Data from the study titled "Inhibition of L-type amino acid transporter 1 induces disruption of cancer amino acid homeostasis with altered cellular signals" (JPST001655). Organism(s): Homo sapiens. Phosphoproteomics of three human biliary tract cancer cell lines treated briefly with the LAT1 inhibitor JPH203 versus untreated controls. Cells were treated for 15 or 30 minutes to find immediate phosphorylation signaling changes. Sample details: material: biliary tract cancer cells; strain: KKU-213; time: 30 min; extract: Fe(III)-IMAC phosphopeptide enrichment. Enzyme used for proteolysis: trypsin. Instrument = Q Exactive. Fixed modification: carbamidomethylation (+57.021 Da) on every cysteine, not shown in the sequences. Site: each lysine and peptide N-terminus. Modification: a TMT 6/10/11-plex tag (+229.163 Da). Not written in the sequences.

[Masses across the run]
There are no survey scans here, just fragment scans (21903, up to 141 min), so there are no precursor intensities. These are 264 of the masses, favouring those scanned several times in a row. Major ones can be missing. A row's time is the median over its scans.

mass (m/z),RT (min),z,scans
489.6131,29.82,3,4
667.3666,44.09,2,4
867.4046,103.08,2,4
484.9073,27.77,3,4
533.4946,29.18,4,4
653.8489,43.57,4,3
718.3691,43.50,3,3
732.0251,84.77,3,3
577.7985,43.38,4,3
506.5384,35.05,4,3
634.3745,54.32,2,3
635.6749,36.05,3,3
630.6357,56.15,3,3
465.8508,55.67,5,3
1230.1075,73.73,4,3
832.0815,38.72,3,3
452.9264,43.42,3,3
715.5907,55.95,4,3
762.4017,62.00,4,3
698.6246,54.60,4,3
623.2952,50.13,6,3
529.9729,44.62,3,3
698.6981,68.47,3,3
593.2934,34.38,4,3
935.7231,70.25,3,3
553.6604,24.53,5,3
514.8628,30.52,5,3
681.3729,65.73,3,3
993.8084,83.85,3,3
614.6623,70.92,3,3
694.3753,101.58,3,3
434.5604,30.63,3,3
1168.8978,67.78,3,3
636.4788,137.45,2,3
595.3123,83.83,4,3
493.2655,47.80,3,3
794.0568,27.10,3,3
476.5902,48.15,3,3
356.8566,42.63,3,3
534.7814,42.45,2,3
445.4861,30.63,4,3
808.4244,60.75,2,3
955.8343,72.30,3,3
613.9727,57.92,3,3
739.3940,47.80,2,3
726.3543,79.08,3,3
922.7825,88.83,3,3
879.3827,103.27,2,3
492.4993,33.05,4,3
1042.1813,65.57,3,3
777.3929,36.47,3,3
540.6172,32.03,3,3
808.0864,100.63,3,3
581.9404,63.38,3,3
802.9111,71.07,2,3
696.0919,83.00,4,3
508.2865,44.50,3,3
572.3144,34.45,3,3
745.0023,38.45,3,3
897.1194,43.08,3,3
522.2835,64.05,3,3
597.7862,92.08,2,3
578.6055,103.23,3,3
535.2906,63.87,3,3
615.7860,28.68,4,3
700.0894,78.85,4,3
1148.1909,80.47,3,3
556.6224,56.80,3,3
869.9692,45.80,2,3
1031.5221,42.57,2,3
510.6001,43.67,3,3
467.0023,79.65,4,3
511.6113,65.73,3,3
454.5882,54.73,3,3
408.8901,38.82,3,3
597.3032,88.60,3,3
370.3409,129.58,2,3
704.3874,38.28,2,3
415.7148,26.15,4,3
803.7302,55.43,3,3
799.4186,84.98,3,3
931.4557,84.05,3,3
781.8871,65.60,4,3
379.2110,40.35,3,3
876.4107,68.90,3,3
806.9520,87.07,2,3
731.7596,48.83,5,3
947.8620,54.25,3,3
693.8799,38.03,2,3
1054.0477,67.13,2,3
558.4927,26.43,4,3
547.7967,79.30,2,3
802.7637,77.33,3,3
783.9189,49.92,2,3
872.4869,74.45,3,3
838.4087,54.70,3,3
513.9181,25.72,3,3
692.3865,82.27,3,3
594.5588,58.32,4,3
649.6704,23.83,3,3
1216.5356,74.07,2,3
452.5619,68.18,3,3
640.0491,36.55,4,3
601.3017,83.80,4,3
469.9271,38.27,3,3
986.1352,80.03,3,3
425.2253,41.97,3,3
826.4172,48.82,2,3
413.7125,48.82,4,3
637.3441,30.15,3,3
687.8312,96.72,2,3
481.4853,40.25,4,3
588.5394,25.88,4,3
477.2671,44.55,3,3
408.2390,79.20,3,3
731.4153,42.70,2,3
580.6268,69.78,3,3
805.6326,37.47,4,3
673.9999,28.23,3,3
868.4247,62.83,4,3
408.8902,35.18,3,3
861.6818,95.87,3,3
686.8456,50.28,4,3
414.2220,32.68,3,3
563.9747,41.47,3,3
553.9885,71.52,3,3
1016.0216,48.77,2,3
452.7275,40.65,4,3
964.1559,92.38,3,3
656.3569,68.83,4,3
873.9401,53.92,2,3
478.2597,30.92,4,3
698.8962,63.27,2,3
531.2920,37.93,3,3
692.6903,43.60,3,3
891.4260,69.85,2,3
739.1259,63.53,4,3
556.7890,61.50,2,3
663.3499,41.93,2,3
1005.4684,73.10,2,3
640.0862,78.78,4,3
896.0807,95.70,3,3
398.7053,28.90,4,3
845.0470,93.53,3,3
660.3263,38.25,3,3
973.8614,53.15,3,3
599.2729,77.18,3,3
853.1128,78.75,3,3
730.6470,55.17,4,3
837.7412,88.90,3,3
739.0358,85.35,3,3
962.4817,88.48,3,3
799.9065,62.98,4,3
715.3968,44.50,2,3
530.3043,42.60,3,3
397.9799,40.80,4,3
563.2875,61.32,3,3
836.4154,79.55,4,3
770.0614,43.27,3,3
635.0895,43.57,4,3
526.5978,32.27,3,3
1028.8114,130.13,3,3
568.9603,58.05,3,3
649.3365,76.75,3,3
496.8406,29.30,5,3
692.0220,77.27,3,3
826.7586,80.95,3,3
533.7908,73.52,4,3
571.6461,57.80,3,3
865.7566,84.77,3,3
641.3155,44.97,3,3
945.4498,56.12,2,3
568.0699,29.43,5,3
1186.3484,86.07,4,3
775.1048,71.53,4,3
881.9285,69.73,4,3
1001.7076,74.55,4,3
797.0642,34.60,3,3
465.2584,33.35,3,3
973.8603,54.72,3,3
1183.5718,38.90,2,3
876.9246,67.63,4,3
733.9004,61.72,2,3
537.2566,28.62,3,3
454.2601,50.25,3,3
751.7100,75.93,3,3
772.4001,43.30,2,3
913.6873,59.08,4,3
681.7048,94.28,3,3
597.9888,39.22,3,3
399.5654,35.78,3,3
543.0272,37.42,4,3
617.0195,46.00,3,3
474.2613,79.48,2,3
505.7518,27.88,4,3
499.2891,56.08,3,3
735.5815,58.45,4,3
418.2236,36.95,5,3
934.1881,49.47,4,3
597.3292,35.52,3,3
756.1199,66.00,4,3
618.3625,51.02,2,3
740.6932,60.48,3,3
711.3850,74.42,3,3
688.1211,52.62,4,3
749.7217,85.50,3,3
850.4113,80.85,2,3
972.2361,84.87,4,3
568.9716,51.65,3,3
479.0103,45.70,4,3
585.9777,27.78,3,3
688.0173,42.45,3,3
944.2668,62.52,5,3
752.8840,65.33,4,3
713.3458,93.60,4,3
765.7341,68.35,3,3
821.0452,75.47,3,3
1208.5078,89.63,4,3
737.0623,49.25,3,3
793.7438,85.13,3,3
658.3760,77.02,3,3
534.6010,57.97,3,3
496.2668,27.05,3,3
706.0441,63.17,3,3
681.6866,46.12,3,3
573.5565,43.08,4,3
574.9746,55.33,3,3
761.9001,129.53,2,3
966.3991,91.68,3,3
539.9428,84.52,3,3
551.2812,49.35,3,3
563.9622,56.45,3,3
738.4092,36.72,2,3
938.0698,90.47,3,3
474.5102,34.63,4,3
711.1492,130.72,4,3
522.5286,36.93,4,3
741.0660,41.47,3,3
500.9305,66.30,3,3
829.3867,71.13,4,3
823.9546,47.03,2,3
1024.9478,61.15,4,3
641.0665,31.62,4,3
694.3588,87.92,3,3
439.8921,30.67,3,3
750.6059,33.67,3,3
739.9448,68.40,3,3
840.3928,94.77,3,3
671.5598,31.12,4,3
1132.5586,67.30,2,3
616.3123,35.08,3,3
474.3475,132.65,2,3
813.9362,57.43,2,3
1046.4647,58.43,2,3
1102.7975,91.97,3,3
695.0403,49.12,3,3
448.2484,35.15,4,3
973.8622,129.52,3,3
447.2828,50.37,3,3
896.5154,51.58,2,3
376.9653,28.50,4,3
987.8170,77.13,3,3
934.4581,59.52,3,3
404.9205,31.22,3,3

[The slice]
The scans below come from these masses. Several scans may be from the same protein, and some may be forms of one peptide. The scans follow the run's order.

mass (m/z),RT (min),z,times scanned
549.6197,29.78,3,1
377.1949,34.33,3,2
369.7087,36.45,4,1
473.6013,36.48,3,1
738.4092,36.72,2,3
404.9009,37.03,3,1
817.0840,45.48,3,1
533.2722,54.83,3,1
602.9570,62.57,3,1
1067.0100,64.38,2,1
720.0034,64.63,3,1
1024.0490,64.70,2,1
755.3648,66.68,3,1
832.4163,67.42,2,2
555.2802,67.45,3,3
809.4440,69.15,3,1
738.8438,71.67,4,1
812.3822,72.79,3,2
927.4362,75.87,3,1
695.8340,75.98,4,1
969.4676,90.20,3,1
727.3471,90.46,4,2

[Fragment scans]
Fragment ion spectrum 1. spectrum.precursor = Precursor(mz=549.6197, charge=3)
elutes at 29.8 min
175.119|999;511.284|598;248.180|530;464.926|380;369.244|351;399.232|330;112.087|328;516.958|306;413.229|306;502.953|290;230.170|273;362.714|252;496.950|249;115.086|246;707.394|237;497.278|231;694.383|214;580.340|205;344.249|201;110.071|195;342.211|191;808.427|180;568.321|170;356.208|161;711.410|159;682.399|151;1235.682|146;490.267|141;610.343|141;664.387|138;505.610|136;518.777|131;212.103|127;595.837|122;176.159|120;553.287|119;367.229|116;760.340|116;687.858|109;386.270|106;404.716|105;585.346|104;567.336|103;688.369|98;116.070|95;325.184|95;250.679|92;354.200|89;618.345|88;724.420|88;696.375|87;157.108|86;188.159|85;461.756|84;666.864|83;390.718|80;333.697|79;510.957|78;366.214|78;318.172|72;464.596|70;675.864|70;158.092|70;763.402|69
Shortlist:
1. RPNNNPGGS[Phospho]LRR [99%]
Fragment assignments: 175.119 y1, 386.270 b1, 711.410 b4, 356.208 b4^2, 413.229 b5^2, 461.756 b6^2, 490.267 b7^2, 518.777 b8^2, 157.108 y1-18, 158.092 y1-17, 724.420 y7-98, 362.714 y7-98^2, 580.340 b3-17, 694.383 b4-17, 808.427 b5-17, 404.716 b5-17^2, 553.287 b9-98^2, 516.958 precursor-98^3, 212.103 internal-PGG, 112.087 Imm-R-17, 230.170 cleaved tag

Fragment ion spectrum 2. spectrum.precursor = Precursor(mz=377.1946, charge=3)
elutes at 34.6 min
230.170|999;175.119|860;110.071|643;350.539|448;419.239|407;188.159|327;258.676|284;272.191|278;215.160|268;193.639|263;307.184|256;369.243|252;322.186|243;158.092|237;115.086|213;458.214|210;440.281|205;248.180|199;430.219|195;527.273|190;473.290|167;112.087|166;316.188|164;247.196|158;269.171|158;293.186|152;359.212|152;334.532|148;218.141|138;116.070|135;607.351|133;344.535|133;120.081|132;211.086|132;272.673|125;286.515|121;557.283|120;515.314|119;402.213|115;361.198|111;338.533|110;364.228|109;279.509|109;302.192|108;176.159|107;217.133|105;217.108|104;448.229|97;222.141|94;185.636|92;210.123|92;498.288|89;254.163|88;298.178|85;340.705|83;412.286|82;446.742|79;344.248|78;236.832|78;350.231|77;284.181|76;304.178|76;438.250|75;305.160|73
Shortlist:
1. RASS[Phospho]PFR [95%]
Fragment assignments: 175.119 y1, 322.186 y2, 419.239 y3, 210.123 y3^2, 193.639 b1^2, 272.673 b3^2, 158.092 y1-17, 304.178 y2-18, 305.160 y2-17, 402.213 y3-17, 440.281 b2-17, 307.184 b4-98^2, 344.535 precursor-98^3, 112.087 Imm-R-17, 120.081 Imm-F, 230.170 cleaved tag

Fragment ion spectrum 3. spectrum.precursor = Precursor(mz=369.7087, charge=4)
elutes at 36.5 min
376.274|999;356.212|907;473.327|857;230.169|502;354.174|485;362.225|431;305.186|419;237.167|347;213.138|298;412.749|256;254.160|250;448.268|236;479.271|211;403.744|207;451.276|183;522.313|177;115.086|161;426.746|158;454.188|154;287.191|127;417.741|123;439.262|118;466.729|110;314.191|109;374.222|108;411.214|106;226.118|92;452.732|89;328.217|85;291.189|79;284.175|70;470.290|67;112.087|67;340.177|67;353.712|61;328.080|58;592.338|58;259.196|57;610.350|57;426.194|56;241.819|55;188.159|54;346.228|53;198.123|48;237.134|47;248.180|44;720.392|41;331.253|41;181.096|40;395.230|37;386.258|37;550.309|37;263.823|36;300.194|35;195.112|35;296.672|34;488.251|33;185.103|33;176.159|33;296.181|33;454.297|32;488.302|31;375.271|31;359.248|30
Shortlist:
1. GS[Phospho]PRPQAPK [99%]
Fragment assignments: 376.274 y1, 473.327 y2, 237.167 y2^2, 287.191 b1, 454.188 b2, 354.174 b4^2, 466.729 b6^2, 359.248 y1-17, 356.212 b2-98, 305.186 b4-98^2, 353.712 b5-98^2, 417.741 b6-98^2, 259.196 a1, 426.194 a2, 198.123 internal-PQ-28, 226.118 internal-PQ, 254.160 internal-PR, 479.271 internal-PRPQ, 550.309 internal-PRPQA, 112.087 Imm-R-17, 230.169 cleaved tag

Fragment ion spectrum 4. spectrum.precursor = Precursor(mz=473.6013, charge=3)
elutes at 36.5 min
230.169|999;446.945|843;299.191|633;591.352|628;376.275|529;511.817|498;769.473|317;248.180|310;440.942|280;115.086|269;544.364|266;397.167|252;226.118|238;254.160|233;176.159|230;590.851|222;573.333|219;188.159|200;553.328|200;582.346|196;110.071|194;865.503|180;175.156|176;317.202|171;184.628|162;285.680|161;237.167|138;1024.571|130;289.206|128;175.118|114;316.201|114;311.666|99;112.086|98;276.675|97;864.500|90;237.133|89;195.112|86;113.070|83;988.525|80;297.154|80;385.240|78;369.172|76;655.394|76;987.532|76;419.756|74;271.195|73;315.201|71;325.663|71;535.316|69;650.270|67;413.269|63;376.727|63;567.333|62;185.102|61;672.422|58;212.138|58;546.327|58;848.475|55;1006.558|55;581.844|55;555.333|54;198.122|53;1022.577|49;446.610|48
Compared with scan 3, this peptide measures about 57.02 Da lighter. The peaks in common include that scan's y1 and y2^2. Shifted by that mass, divided by the ion's charge: scan 3's b2 to 397.167 (b1 here), b4^2 to 325.663 (b3^2 here).
Shortlist:
1. S[Phospho]PRPQAPK [99%]
Fragment assignments: 376.275 y1, 237.167 y2^2, 544.364 y3, 672.422 y4, 769.473 y5, 385.240 y5^2, 511.817 y7^2, 397.167 b1, 325.663 b3^2, 655.394 y4-17, 376.727 y5-17^2, 276.675 b3-98^2, 369.172 a1, 440.942 precursor-98^3, 297.154 internal-PQA, 112.086 Imm-R-17, 230.169 cleaved tag

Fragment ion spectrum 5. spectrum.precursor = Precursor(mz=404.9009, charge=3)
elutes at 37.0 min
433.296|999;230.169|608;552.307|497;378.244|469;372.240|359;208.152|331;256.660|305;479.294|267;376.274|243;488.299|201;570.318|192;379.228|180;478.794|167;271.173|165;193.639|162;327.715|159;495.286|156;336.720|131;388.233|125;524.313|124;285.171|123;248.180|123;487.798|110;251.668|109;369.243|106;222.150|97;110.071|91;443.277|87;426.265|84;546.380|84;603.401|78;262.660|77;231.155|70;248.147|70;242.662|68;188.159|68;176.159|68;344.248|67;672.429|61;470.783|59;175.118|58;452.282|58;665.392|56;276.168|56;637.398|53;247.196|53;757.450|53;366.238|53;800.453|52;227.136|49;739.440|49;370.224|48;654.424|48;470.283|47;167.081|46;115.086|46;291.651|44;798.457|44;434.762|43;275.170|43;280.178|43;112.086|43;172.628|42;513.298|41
Shortlist:
1. RGS[Phospho]GLGK [99%]
Fragment assignments: 376.274 y1, 433.296 y2, 546.380 y3, 603.401 y4, 193.639 b1^2, 222.150 b2^2, 672.429 y5-98, 426.265 b2-17, 256.660 b3-98^2, 285.171 b4-98^2, 739.440 b6-98, 370.224 b6-98^2, 372.240 precursor-98^3, 112.086 Imm-R-17, 230.169 cleaved tag

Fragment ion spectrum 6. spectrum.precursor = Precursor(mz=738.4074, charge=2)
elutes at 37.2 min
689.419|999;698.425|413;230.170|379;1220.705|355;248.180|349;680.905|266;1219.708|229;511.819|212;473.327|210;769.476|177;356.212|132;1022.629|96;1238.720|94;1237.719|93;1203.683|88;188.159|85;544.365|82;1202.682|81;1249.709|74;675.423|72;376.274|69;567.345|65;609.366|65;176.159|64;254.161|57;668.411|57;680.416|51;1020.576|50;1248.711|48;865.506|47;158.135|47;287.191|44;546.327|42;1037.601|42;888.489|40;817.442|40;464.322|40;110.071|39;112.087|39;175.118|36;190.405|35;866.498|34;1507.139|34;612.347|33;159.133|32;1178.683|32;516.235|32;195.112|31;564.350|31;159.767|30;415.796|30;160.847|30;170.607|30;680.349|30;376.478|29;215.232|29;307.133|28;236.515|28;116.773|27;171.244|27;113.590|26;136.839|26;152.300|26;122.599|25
The same neutral mass as scan 3, at another charge. The peaks in common include that scan's b1, y1 and y2.
Shortlist:
1. GS[Phospho]PRPQAPK [99%]
Fragment assignments: 376.274 y1, 473.327 y2, 544.365 y3, 769.476 y5, 1022.629 y7, 511.819 y7^2, 287.191 b1, 546.327 y8-98^2, 356.212 b2-98, 609.366 b4-98, 689.419 precursor-98^2, 112.087 Imm-R-17, 230.170 cleaved tag

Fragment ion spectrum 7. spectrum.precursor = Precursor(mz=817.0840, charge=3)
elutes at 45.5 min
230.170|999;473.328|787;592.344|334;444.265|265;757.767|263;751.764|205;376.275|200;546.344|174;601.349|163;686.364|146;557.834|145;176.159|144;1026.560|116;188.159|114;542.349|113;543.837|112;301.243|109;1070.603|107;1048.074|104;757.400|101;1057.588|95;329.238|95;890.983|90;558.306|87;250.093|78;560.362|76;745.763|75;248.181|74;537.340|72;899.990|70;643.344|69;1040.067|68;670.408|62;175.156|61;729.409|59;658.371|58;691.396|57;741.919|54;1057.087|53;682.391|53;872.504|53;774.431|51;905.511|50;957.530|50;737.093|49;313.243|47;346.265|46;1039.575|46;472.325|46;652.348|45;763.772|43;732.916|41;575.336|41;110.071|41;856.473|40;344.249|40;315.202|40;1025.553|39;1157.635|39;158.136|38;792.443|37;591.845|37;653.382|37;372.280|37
Shortlist:
1. VDNQAKS[Phospho]PTTTQS[Phospho]PK [90%]
Fragment assignments: 376.275 y1, 473.328 y2, 329.238 b1, 444.265 b2, 558.306 b3, 686.364 b4, 757.400 b5, 557.834 b6^2, 542.349 y3-98, 670.408 y4-98, 872.504 y6-98, 1070.603 y8-98, 592.344 b7-98^2, 691.396 b9-98^2, 741.919 b10-98^2, 792.443 b11-98^2, 856.473 b12-98^2, 301.243 a1, 658.371 a4, 729.409 a5, 230.170 cleaved tag

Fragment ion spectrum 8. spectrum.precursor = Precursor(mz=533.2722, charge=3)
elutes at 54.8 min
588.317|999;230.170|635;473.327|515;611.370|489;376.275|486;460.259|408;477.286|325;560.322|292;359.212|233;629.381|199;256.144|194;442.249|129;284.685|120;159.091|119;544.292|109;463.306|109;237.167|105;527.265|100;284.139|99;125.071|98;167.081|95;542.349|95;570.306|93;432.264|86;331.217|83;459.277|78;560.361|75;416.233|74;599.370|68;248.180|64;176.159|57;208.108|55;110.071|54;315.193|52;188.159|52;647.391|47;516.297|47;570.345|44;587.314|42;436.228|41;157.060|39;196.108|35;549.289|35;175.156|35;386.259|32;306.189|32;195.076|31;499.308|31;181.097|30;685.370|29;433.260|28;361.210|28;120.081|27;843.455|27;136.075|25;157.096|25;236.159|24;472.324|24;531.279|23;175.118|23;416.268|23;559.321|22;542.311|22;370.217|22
Shortlist:
1. ETQPWS[Phospho]SPK [75%]
2. ETQPWSS[Phospho]PK [25%]
Fragment assignments for the first candidate: 376.275 y1, 473.327 y2, 237.167 y2^2, 560.361 y3, 359.212 b1, 460.259 b2, 588.317 b3, 685.370 b4, 542.349 y3-18, 629.381 y4-98, 315.193 y4-98^2, 442.249 b2-18, 570.306 b3-18, 331.217 a1, 432.264 a2, 560.322 a3, 527.265 precursor-18^3, 256.144 internal-PW-28, 284.139 internal-PW, 159.091 Imm-W, 230.170 cleaved tag

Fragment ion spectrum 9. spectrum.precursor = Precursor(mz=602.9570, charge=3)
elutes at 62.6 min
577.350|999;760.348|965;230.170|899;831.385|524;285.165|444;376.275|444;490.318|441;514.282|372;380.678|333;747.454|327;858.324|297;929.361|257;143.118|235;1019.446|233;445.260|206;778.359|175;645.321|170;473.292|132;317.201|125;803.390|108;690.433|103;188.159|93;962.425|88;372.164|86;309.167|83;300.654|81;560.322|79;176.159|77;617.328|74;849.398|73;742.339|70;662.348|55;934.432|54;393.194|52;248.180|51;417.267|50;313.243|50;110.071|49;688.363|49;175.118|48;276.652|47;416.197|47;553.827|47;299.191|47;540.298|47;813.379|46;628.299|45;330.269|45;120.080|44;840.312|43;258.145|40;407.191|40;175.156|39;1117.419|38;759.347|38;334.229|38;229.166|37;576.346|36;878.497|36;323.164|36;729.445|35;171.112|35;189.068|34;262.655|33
Shortlist:
1. SQS[Phospho]MDAMGLSNK [99%]
Fragment assignments: 376.275 y1, 490.318 y2, 577.350 y3, 690.433 y4, 747.454 y5, 878.497 y6, 317.201 b1, 445.260 b2, 858.324 b5, 929.361 b6, 1117.419 b8, 473.292 y2-17, 560.322 y3-17, 729.445 y5-18, 514.282 b3-98, 645.321 b4-98, 760.348 b5-98, 840.312 b5-18, 831.385 b6-98, 962.425 b7-98, 1019.446 b8-98, 417.267 a2, 143.118 internal-GL-28, 171.112 internal-GL, 189.068 internal-MG, 258.145 internal-GLS, 230.170 cleaved tag

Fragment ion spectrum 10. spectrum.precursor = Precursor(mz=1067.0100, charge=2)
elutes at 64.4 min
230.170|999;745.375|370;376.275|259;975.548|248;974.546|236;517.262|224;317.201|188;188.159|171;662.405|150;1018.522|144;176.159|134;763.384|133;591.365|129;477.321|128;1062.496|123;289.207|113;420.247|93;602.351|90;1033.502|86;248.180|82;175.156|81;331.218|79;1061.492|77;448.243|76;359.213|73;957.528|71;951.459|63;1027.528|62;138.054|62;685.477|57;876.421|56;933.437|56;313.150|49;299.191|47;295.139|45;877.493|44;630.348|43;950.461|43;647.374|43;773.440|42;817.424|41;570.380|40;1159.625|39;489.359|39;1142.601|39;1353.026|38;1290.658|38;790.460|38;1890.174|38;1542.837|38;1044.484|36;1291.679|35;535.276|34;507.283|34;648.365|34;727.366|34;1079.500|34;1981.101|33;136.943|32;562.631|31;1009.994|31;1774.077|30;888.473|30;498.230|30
Shortlist:
1. SMS[Phospho]LDMGQPSQANTK [99%]
Fragment assignments: 376.275 y1, 477.321 y2, 591.365 y3, 662.405 y4, 790.460 y5, 877.493 y6, 974.546 y7, 1159.625 y9, 1290.658 y10, 317.201 b1, 448.243 b2, 773.440 y5-17, 1142.601 y9-17, 517.262 b3-98, 630.348 b4-98, 745.375 b5-98, 876.421 b6-98, 933.437 b7-98, 1061.492 b8-98, 289.207 a1, 420.247 a2, 295.139 internal-QPS-18, 313.150 internal-QPS, 498.230 internal-PSQAN, 230.170 cleaved tag, 975.548 y7+i

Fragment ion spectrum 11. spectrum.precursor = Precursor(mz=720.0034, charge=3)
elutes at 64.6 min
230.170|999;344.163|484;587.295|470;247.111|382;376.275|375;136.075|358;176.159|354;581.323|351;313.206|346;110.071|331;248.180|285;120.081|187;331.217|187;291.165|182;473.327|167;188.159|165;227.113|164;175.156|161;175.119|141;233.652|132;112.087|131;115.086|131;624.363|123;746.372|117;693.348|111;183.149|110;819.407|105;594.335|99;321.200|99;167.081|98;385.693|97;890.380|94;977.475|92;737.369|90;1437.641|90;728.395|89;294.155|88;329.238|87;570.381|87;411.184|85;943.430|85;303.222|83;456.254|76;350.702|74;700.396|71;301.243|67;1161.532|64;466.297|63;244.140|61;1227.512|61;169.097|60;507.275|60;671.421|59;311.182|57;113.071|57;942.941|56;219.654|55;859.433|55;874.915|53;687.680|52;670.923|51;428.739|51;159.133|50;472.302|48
Shortlist:
1. VHDFPSGNGTGGSFS[Phospho]LNR [45%]
2. VHDFPSGNGTGGS[Phospho]FSLNR [40%]
3. VHDFPSGNGT[Phospho]GGSFSLNR [5%]
Fragment assignments for the first candidate: 175.119 y1, 329.238 b1, 466.297 b2, 233.652 b2^2, 581.323 b3, 291.165 b3^2, 728.395 b4, 819.407 y8-98, 977.475 y10-98, 301.243 a1, 700.396 a4, 110.071 Imm-H, 112.087 Imm-R-17, 120.081 Imm-F, 230.170 cleaved tag

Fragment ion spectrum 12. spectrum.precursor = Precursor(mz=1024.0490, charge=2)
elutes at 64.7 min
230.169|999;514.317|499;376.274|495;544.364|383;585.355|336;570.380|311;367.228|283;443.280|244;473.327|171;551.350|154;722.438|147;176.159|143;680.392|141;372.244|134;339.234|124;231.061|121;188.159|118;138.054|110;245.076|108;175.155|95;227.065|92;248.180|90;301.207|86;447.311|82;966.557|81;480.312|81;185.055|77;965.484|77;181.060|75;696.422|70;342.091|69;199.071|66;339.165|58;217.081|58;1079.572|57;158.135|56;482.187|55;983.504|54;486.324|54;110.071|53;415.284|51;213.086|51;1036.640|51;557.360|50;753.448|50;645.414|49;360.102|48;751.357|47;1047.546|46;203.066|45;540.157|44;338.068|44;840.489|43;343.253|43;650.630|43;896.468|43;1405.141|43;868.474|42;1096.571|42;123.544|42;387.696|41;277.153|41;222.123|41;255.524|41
Shortlist:
1. HLAESESLLTS[Phospho]PPK [65%]
2. HLAESESLLT[Phospho]SPPK [30%]
Fragment assignments for the first candidate: 376.274 y1, 473.327 y2, 570.380 y3, 367.228 b1, 480.312 b2, 551.350 b3, 680.392 b4, 896.468 b6, 983.504 b7, 965.484 b7-18, 339.234 a1, 868.474 a6, 110.071 Imm-H, 230.169 cleaved tag

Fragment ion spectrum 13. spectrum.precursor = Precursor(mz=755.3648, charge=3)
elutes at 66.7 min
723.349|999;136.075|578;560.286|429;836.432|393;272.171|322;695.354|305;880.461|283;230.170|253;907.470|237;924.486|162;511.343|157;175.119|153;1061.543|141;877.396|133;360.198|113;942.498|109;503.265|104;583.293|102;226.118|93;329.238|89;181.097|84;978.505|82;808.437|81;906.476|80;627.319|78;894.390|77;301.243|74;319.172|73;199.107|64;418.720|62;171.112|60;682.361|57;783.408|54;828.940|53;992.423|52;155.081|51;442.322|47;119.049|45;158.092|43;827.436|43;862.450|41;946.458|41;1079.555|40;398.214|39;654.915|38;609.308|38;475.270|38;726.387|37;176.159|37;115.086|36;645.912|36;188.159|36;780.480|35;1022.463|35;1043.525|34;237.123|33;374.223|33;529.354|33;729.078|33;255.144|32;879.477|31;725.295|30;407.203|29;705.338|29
Shortlist:
1. GSEGYLAATYPTVGQTS[Phospho]PR [85%]
2. GSEGYLAATYPTVGQT[Phospho]SPR [10%]
Fragment assignments for the first candidate: 175.119 y1, 272.171 y2, 725.295 y6, 1022.463 y9, 374.223 b2, 503.265 b3, 560.286 b4, 723.349 b5, 836.432 b6, 907.470 b7, 978.505 b8, 1079.555 b9, 158.092 y1-17, 255.144 y2-17, 627.319 y6-98, 726.387 y7-98, 827.436 y8-98, 924.486 y9-98, 705.338 b5-18, 1061.543 b9-18, 475.270 a3, 695.354 a5, 808.437 a6, 879.477 a7, 171.112 internal-PT-28, 181.097 internal-PT-18, 199.107 internal-PT, 136.075 Imm-Y, 230.170 cleaved tag

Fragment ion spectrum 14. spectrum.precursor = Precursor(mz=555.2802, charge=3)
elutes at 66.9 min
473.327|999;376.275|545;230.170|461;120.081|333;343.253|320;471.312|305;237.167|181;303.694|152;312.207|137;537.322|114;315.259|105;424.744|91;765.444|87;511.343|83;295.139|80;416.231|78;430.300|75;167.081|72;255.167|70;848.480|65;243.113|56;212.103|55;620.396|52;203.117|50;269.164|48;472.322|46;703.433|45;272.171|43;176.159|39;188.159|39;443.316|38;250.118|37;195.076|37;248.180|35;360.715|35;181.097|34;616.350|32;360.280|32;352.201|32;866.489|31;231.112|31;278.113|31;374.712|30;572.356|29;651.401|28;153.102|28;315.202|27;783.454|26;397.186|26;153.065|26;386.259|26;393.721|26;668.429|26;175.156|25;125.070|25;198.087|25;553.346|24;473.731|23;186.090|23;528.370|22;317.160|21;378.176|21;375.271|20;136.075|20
Shortlist:
1. LQT[Phospho]PNT[Phospho]FPK [99%]
Fragment assignments: 376.275 y1, 473.327 y2, 237.167 y2^2, 620.396 y3, 343.253 b1, 471.312 b2, 703.433 y4-98, 651.401 b4-98, 765.444 b5-98, 315.259 a1, 443.316 a2, 212.103 internal-PN, 120.081 Imm-F, 230.170 cleaved tag

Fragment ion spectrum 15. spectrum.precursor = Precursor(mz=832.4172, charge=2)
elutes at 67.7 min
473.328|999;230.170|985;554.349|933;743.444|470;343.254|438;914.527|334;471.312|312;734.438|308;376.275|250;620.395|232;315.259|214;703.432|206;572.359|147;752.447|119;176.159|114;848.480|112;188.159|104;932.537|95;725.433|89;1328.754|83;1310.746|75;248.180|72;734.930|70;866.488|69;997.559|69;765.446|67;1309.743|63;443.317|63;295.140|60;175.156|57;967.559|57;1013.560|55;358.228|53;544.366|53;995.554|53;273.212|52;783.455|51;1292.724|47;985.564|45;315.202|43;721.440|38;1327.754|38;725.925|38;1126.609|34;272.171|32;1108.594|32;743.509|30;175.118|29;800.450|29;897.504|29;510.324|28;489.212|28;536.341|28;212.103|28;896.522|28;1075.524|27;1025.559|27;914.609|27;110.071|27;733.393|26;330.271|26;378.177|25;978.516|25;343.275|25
The same neutral mass as scan 14, in a different charge state. The peaks in common include scan 14's b1, b2, y1, y2 and y3.
Shortlist:
1. LQT[Phospho]PNT[Phospho]FPK [99%]
Fragment assignments: 376.275 y1, 473.328 y2, 620.395 y3, 343.254 b1, 471.312 b2, 703.432 y4-98, 914.527 y6-98, 554.349 b3-98, 765.446 b5-98, 315.259 a1, 443.317 a2, 212.103 internal-PN, 230.170 cleaved tag

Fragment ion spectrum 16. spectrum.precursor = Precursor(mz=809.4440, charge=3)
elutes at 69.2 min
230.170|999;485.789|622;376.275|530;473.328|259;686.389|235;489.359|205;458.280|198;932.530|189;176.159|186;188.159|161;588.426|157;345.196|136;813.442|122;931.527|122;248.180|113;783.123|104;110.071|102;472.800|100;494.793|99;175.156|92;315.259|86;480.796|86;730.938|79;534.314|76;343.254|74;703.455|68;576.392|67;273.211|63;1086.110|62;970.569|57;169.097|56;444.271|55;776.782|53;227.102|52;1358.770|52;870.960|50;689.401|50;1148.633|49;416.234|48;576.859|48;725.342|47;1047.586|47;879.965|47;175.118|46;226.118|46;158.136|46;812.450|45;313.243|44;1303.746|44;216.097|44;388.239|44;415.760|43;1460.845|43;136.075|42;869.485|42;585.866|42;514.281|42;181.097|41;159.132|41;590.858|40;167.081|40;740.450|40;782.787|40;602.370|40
Shortlist:
1. DAGKGT[Phospho]PLTNTEDVLK [99%]
Fragment assignments: 376.275 y1, 489.359 y2, 588.426 y3, 703.455 y4, 1047.586 y7, 1148.633 y8, 1358.770 y10, 345.196 b1, 416.234 b2, 415.760 b4^2, 444.271 b5^2, 970.569 b6-98, 485.789 b6-98^2, 534.314 b7-98^2, 590.858 b8-98^2, 813.442 b12-98^2, 870.960 b13-98^2, 388.239 a2, 776.782 precursor-98^3, 230.170 cleaved tag

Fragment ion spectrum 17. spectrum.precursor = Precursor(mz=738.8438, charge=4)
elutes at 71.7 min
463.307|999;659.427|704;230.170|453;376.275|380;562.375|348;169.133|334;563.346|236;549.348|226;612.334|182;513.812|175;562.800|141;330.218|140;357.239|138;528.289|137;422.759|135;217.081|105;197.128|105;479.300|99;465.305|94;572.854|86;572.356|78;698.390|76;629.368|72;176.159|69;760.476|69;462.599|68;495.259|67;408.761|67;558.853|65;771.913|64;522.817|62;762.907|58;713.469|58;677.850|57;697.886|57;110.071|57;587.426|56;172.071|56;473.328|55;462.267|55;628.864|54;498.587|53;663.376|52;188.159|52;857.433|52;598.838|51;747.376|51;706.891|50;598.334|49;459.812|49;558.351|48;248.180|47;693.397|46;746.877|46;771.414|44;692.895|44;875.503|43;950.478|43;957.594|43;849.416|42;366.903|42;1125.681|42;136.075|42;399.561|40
Shortlist:
1. KGS[Phospho]MIS[Phospho]VMSS[Phospho]EGNADTPVSK [50%]
2. KGS[Phospho]MIS[Phospho]VMS[Phospho]SEGNADTPVSK [45%]
Fragment assignments for the first candidate: 376.275 y1, 463.307 y2, 562.375 y3, 659.427 y4, 330.218 y4^2, 760.476 y5, 875.503 y6, 587.426 b1, 528.289 b5^2, 713.469 b3-98, 357.239 b3-98^2, 422.759 b4-98^2, 957.594 b5-98, 479.300 b5-98^2, 562.800 b6-98^2, 612.334 b7-98^2, 677.850 b8-98^2, 169.133 internal-PV-28, 172.071 internal-GN, 197.128 internal-PV, 217.081 internal-DT, 230.170 cleaved tag

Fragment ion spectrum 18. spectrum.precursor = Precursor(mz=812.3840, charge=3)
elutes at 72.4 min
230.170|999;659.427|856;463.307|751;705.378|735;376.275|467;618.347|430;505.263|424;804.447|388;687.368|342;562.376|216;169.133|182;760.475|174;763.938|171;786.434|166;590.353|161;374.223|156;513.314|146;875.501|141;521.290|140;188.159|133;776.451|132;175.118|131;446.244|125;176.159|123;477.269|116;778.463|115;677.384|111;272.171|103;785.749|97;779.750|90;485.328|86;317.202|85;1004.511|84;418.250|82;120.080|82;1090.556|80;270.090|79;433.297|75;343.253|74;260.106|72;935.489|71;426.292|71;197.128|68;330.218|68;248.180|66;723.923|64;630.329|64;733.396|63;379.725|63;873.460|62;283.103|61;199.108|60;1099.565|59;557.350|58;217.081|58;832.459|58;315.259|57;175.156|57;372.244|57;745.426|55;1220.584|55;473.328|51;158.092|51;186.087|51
Shortlist:
1. GSMISVMS[Phospho]SEGNADTPVSK [65%]
2. GSMISVMSS[Phospho]EGNADTPVSK [35%]
Fragment assignments for the first candidate: 376.275 y1, 463.307 y2, 562.376 y3, 659.427 y4, 330.218 y4^2, 760.475 y5, 875.501 y6, 374.223 b2, 505.263 b3, 618.347 b4, 705.378 b5, 804.447 b6, 935.489 b7, 687.368 b5-18, 786.434 b6-18, 1004.511 b8-98, 1220.584 b10-98, 477.269 a3, 590.353 a4, 677.384 a5, 776.451 a6, 158.092 internal-NA-28, 169.133 internal-PV-28, 186.087 internal-NA, 197.128 internal-PV, 199.108 internal-TP, 217.081 internal-SE, 230.170 cleaved tag

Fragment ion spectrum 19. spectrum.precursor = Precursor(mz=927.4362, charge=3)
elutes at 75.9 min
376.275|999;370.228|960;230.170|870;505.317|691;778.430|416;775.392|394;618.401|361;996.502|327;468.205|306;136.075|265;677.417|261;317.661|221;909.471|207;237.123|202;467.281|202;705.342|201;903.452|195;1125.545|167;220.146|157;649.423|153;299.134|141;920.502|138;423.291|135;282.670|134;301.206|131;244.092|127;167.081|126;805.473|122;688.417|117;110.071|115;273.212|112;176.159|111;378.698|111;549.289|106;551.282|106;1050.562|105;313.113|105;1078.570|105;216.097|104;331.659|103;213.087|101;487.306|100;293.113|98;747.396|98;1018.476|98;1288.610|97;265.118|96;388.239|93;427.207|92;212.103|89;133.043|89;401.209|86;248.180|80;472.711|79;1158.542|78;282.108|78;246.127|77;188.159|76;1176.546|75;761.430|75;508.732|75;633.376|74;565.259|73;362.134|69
Shortlist:
1. AS[Phospho]PPLQDSASQTYESMCLEK [99%]
Fragment assignments: 376.275 y1, 505.317 y2, 618.401 y3, 778.430 y4, 909.471 y5, 996.502 y6, 1125.545 y7, 1288.610 y8, 301.206 b1, 468.205 b2, 565.259 b3, 775.392 b5, 903.452 b6, 1018.476 b7, 1176.546 b9, 487.306 y2-18, 370.228 b2-98, 467.281 b3-98, 677.417 b5-98, 805.473 b6-98, 920.502 b7-98, 1078.570 b9-98, 1158.542 b9-18, 273.212 a1, 747.396 a5, 216.097 internal-SQ, 237.123 internal-TY-28, 244.092 internal-QD, 265.118 internal-TY, 293.113 internal-YE, 551.282 internal-PPLQD, 133.043 Imm-C(cam), 136.075 Imm-Y, 230.170 cleaved tag

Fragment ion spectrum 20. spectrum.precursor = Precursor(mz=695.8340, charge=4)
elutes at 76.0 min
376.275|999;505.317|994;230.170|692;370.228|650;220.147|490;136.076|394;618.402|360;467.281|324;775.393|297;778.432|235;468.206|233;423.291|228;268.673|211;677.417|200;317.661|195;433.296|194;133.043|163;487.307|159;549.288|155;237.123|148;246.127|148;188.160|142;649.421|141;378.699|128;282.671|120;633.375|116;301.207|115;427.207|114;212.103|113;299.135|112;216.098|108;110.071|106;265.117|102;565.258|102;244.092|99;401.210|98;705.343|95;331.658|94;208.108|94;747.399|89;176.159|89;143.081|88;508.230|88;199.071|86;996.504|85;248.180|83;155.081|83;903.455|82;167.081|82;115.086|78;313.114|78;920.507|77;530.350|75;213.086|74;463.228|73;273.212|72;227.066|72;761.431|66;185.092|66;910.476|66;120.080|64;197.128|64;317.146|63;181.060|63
The same neutral mass as scan 19, at another charge and at about the same time. Shared peaks include scan 19's b3, b5, b6, y1, y2, y3, y4 and y6.
Shortlist:
1. AS[Phospho]PPLQDSASQTYESMCLEK [90%]
Fragment assignments: 376.275 y1, 505.317 y2, 618.402 y3, 778.432 y4, 996.504 y6, 301.207 b1, 468.206 b2, 565.258 b3, 775.393 b5, 903.455 b6, 487.307 y2-18, 370.228 b2-98, 467.281 b3-98, 677.417 b5-98, 920.507 b7-98, 273.212 a1, 747.399 a5, 216.098 internal-SQ, 237.123 internal-TY-28, 244.092 internal-QD, 265.117 internal-TY, 299.135 internal-SQT-18, 317.146 internal-SQT, 133.043 Imm-C(cam), 136.076 Imm-Y, 230.170 cleaved tag

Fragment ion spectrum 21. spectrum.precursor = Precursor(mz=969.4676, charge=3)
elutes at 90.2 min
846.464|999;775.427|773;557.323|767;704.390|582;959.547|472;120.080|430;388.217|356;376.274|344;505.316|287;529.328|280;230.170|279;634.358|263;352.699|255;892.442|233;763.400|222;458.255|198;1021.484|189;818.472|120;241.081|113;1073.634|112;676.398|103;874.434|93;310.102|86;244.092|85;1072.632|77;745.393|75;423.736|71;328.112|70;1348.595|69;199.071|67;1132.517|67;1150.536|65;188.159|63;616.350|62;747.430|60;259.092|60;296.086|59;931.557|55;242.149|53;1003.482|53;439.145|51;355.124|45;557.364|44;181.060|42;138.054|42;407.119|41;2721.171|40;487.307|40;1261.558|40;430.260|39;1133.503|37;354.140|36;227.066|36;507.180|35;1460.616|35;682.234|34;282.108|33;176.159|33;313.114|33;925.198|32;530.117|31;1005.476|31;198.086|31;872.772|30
Shortlist:
1. GKAESSNSSSSDDSSEEEEEK isolated at M+1 [85%]
2. GKAESSN[Deamidated]SSSSDDSSEEEEEK [5%]
Fragment assignments for the first candidate: 376.274 y1, 505.316 y2, 634.358 y3, 763.400 y4, 892.442 y5, 1021.484 y6, 931.557 b5, 487.307 y2-18, 616.350 y3-18, 745.393 y4-18, 874.434 y5-18, 1003.482 y6-18, 230.170 cleaved tag

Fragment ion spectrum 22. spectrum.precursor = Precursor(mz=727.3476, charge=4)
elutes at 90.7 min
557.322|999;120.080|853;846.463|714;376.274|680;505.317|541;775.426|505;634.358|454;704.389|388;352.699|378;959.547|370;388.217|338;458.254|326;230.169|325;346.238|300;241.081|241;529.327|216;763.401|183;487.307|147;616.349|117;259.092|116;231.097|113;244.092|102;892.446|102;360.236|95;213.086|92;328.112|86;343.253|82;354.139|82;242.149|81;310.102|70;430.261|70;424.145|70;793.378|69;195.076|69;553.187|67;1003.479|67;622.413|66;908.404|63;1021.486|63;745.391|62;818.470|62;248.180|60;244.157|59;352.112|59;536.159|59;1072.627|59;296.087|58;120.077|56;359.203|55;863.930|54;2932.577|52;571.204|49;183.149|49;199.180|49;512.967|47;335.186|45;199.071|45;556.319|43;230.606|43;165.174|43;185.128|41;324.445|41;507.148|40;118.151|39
Shortlist:
1. GKAESSNSSSSDDSSEEEEEK isolated at M+1 [85%]
2. other [15%]
Fragment assignments: 376.274 y1, 505.317 y2, 634.358 y3, 763.401 y4, 892.446 y5, 1021.486 y6, 487.307 y2-18, 244.157 y2-18^2, 616.349 y3-18, 745.391 y4-18, 1003.479 y6-18, 230.169 cleaved tag

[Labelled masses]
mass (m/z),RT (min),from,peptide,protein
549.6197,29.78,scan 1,RPNNNPGGS[Phospho]LRR,TRIP12
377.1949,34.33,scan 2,RASS[Phospho]PFR,NOLC1
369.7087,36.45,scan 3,GS[Phospho]PRPQAPK,NOLC1
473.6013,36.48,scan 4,S[Phospho]PRPQAPK,NOLC1
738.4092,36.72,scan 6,GS[Phospho]PRPQAPK,NOLC1
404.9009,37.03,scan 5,RGS[Phospho]GLGK,TRIP12
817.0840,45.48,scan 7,VDNQAKS[Phospho]PTTTQS[Phospho]PK,TRIP12
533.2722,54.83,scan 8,ETQPWS[Phospho]SPK (site uncertain),NF1
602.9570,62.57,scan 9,SQS[Phospho]MDAMGLSNK,RAP1GAP
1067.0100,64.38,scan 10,SMS[Phospho]LDMGQPSQANTK,NF1
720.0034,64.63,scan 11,VHDFPSGNGTGGSFS[Phospho]LNR (site uncertain),TRIP12
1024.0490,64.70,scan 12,HLAESESLLTS[Phospho]PPK (site uncertain),TRIP12
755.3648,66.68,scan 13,GSEGYLAATYPTVGQTS[Phospho]PR (site uncertain),NF1
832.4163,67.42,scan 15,LQT[Phospho]PNT[Phospho]FPK,NOLC1
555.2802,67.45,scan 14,LQT[Phospho]PNT[Phospho]FPK,NOLC1
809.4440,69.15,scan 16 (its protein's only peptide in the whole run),DAGKGT[Phospho]PLTNTEDVLK,POLR3G (rests on one peptide)
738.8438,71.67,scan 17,KGS[Phospho]MIS[Phospho]VMSS[Phospho]EGNADTPVSK (site uncertain),NF1
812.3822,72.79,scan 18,GSMISVMS[Phospho]SEGNADTPVSK (site uncertain),NF1
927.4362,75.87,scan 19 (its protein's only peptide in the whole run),AS[Phospho]PPLQDSASQTYESMCLEK,BACH1 (rests on one peptide)
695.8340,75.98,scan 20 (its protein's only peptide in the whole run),AS[Phospho]PPLQDSASQTYESMCLEK,BACH1 (rests on one peptide)
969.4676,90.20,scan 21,GKAESSNSSSSDDSSEEEEEK isolated at M+1,NOLC1
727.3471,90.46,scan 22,GKAESSNSSSSDDSSEEEEEK isolated at M+1,NOLC1

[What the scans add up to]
- Scans 1, 5, 7, 11 and 12: 5 peptides of E3 ubiquitin-protein ligase TRIP12 (TRIP12, Q14669). These scans cover residues 4-15, 338-344, 932-945, 1024-1038 and 1236-1253 of its 1992 residues.
- Scans 2, 3, 4, 6, 14, 15, 21 and 22: 5 peptides of Nucleolar and coiled-body phosphoprotein 1 (NOLC1, Q14978). These scans cover residues 512-532, 537-545, 605-613 and 620-626 of its 699 residues.
- Scans 8, 10, 13, 17 and 18: 5 peptides of Neurofibromin (NF1, P21359). These scans cover residues 874-893, 2490-2517 and 2521-2535 of its 2839 residues.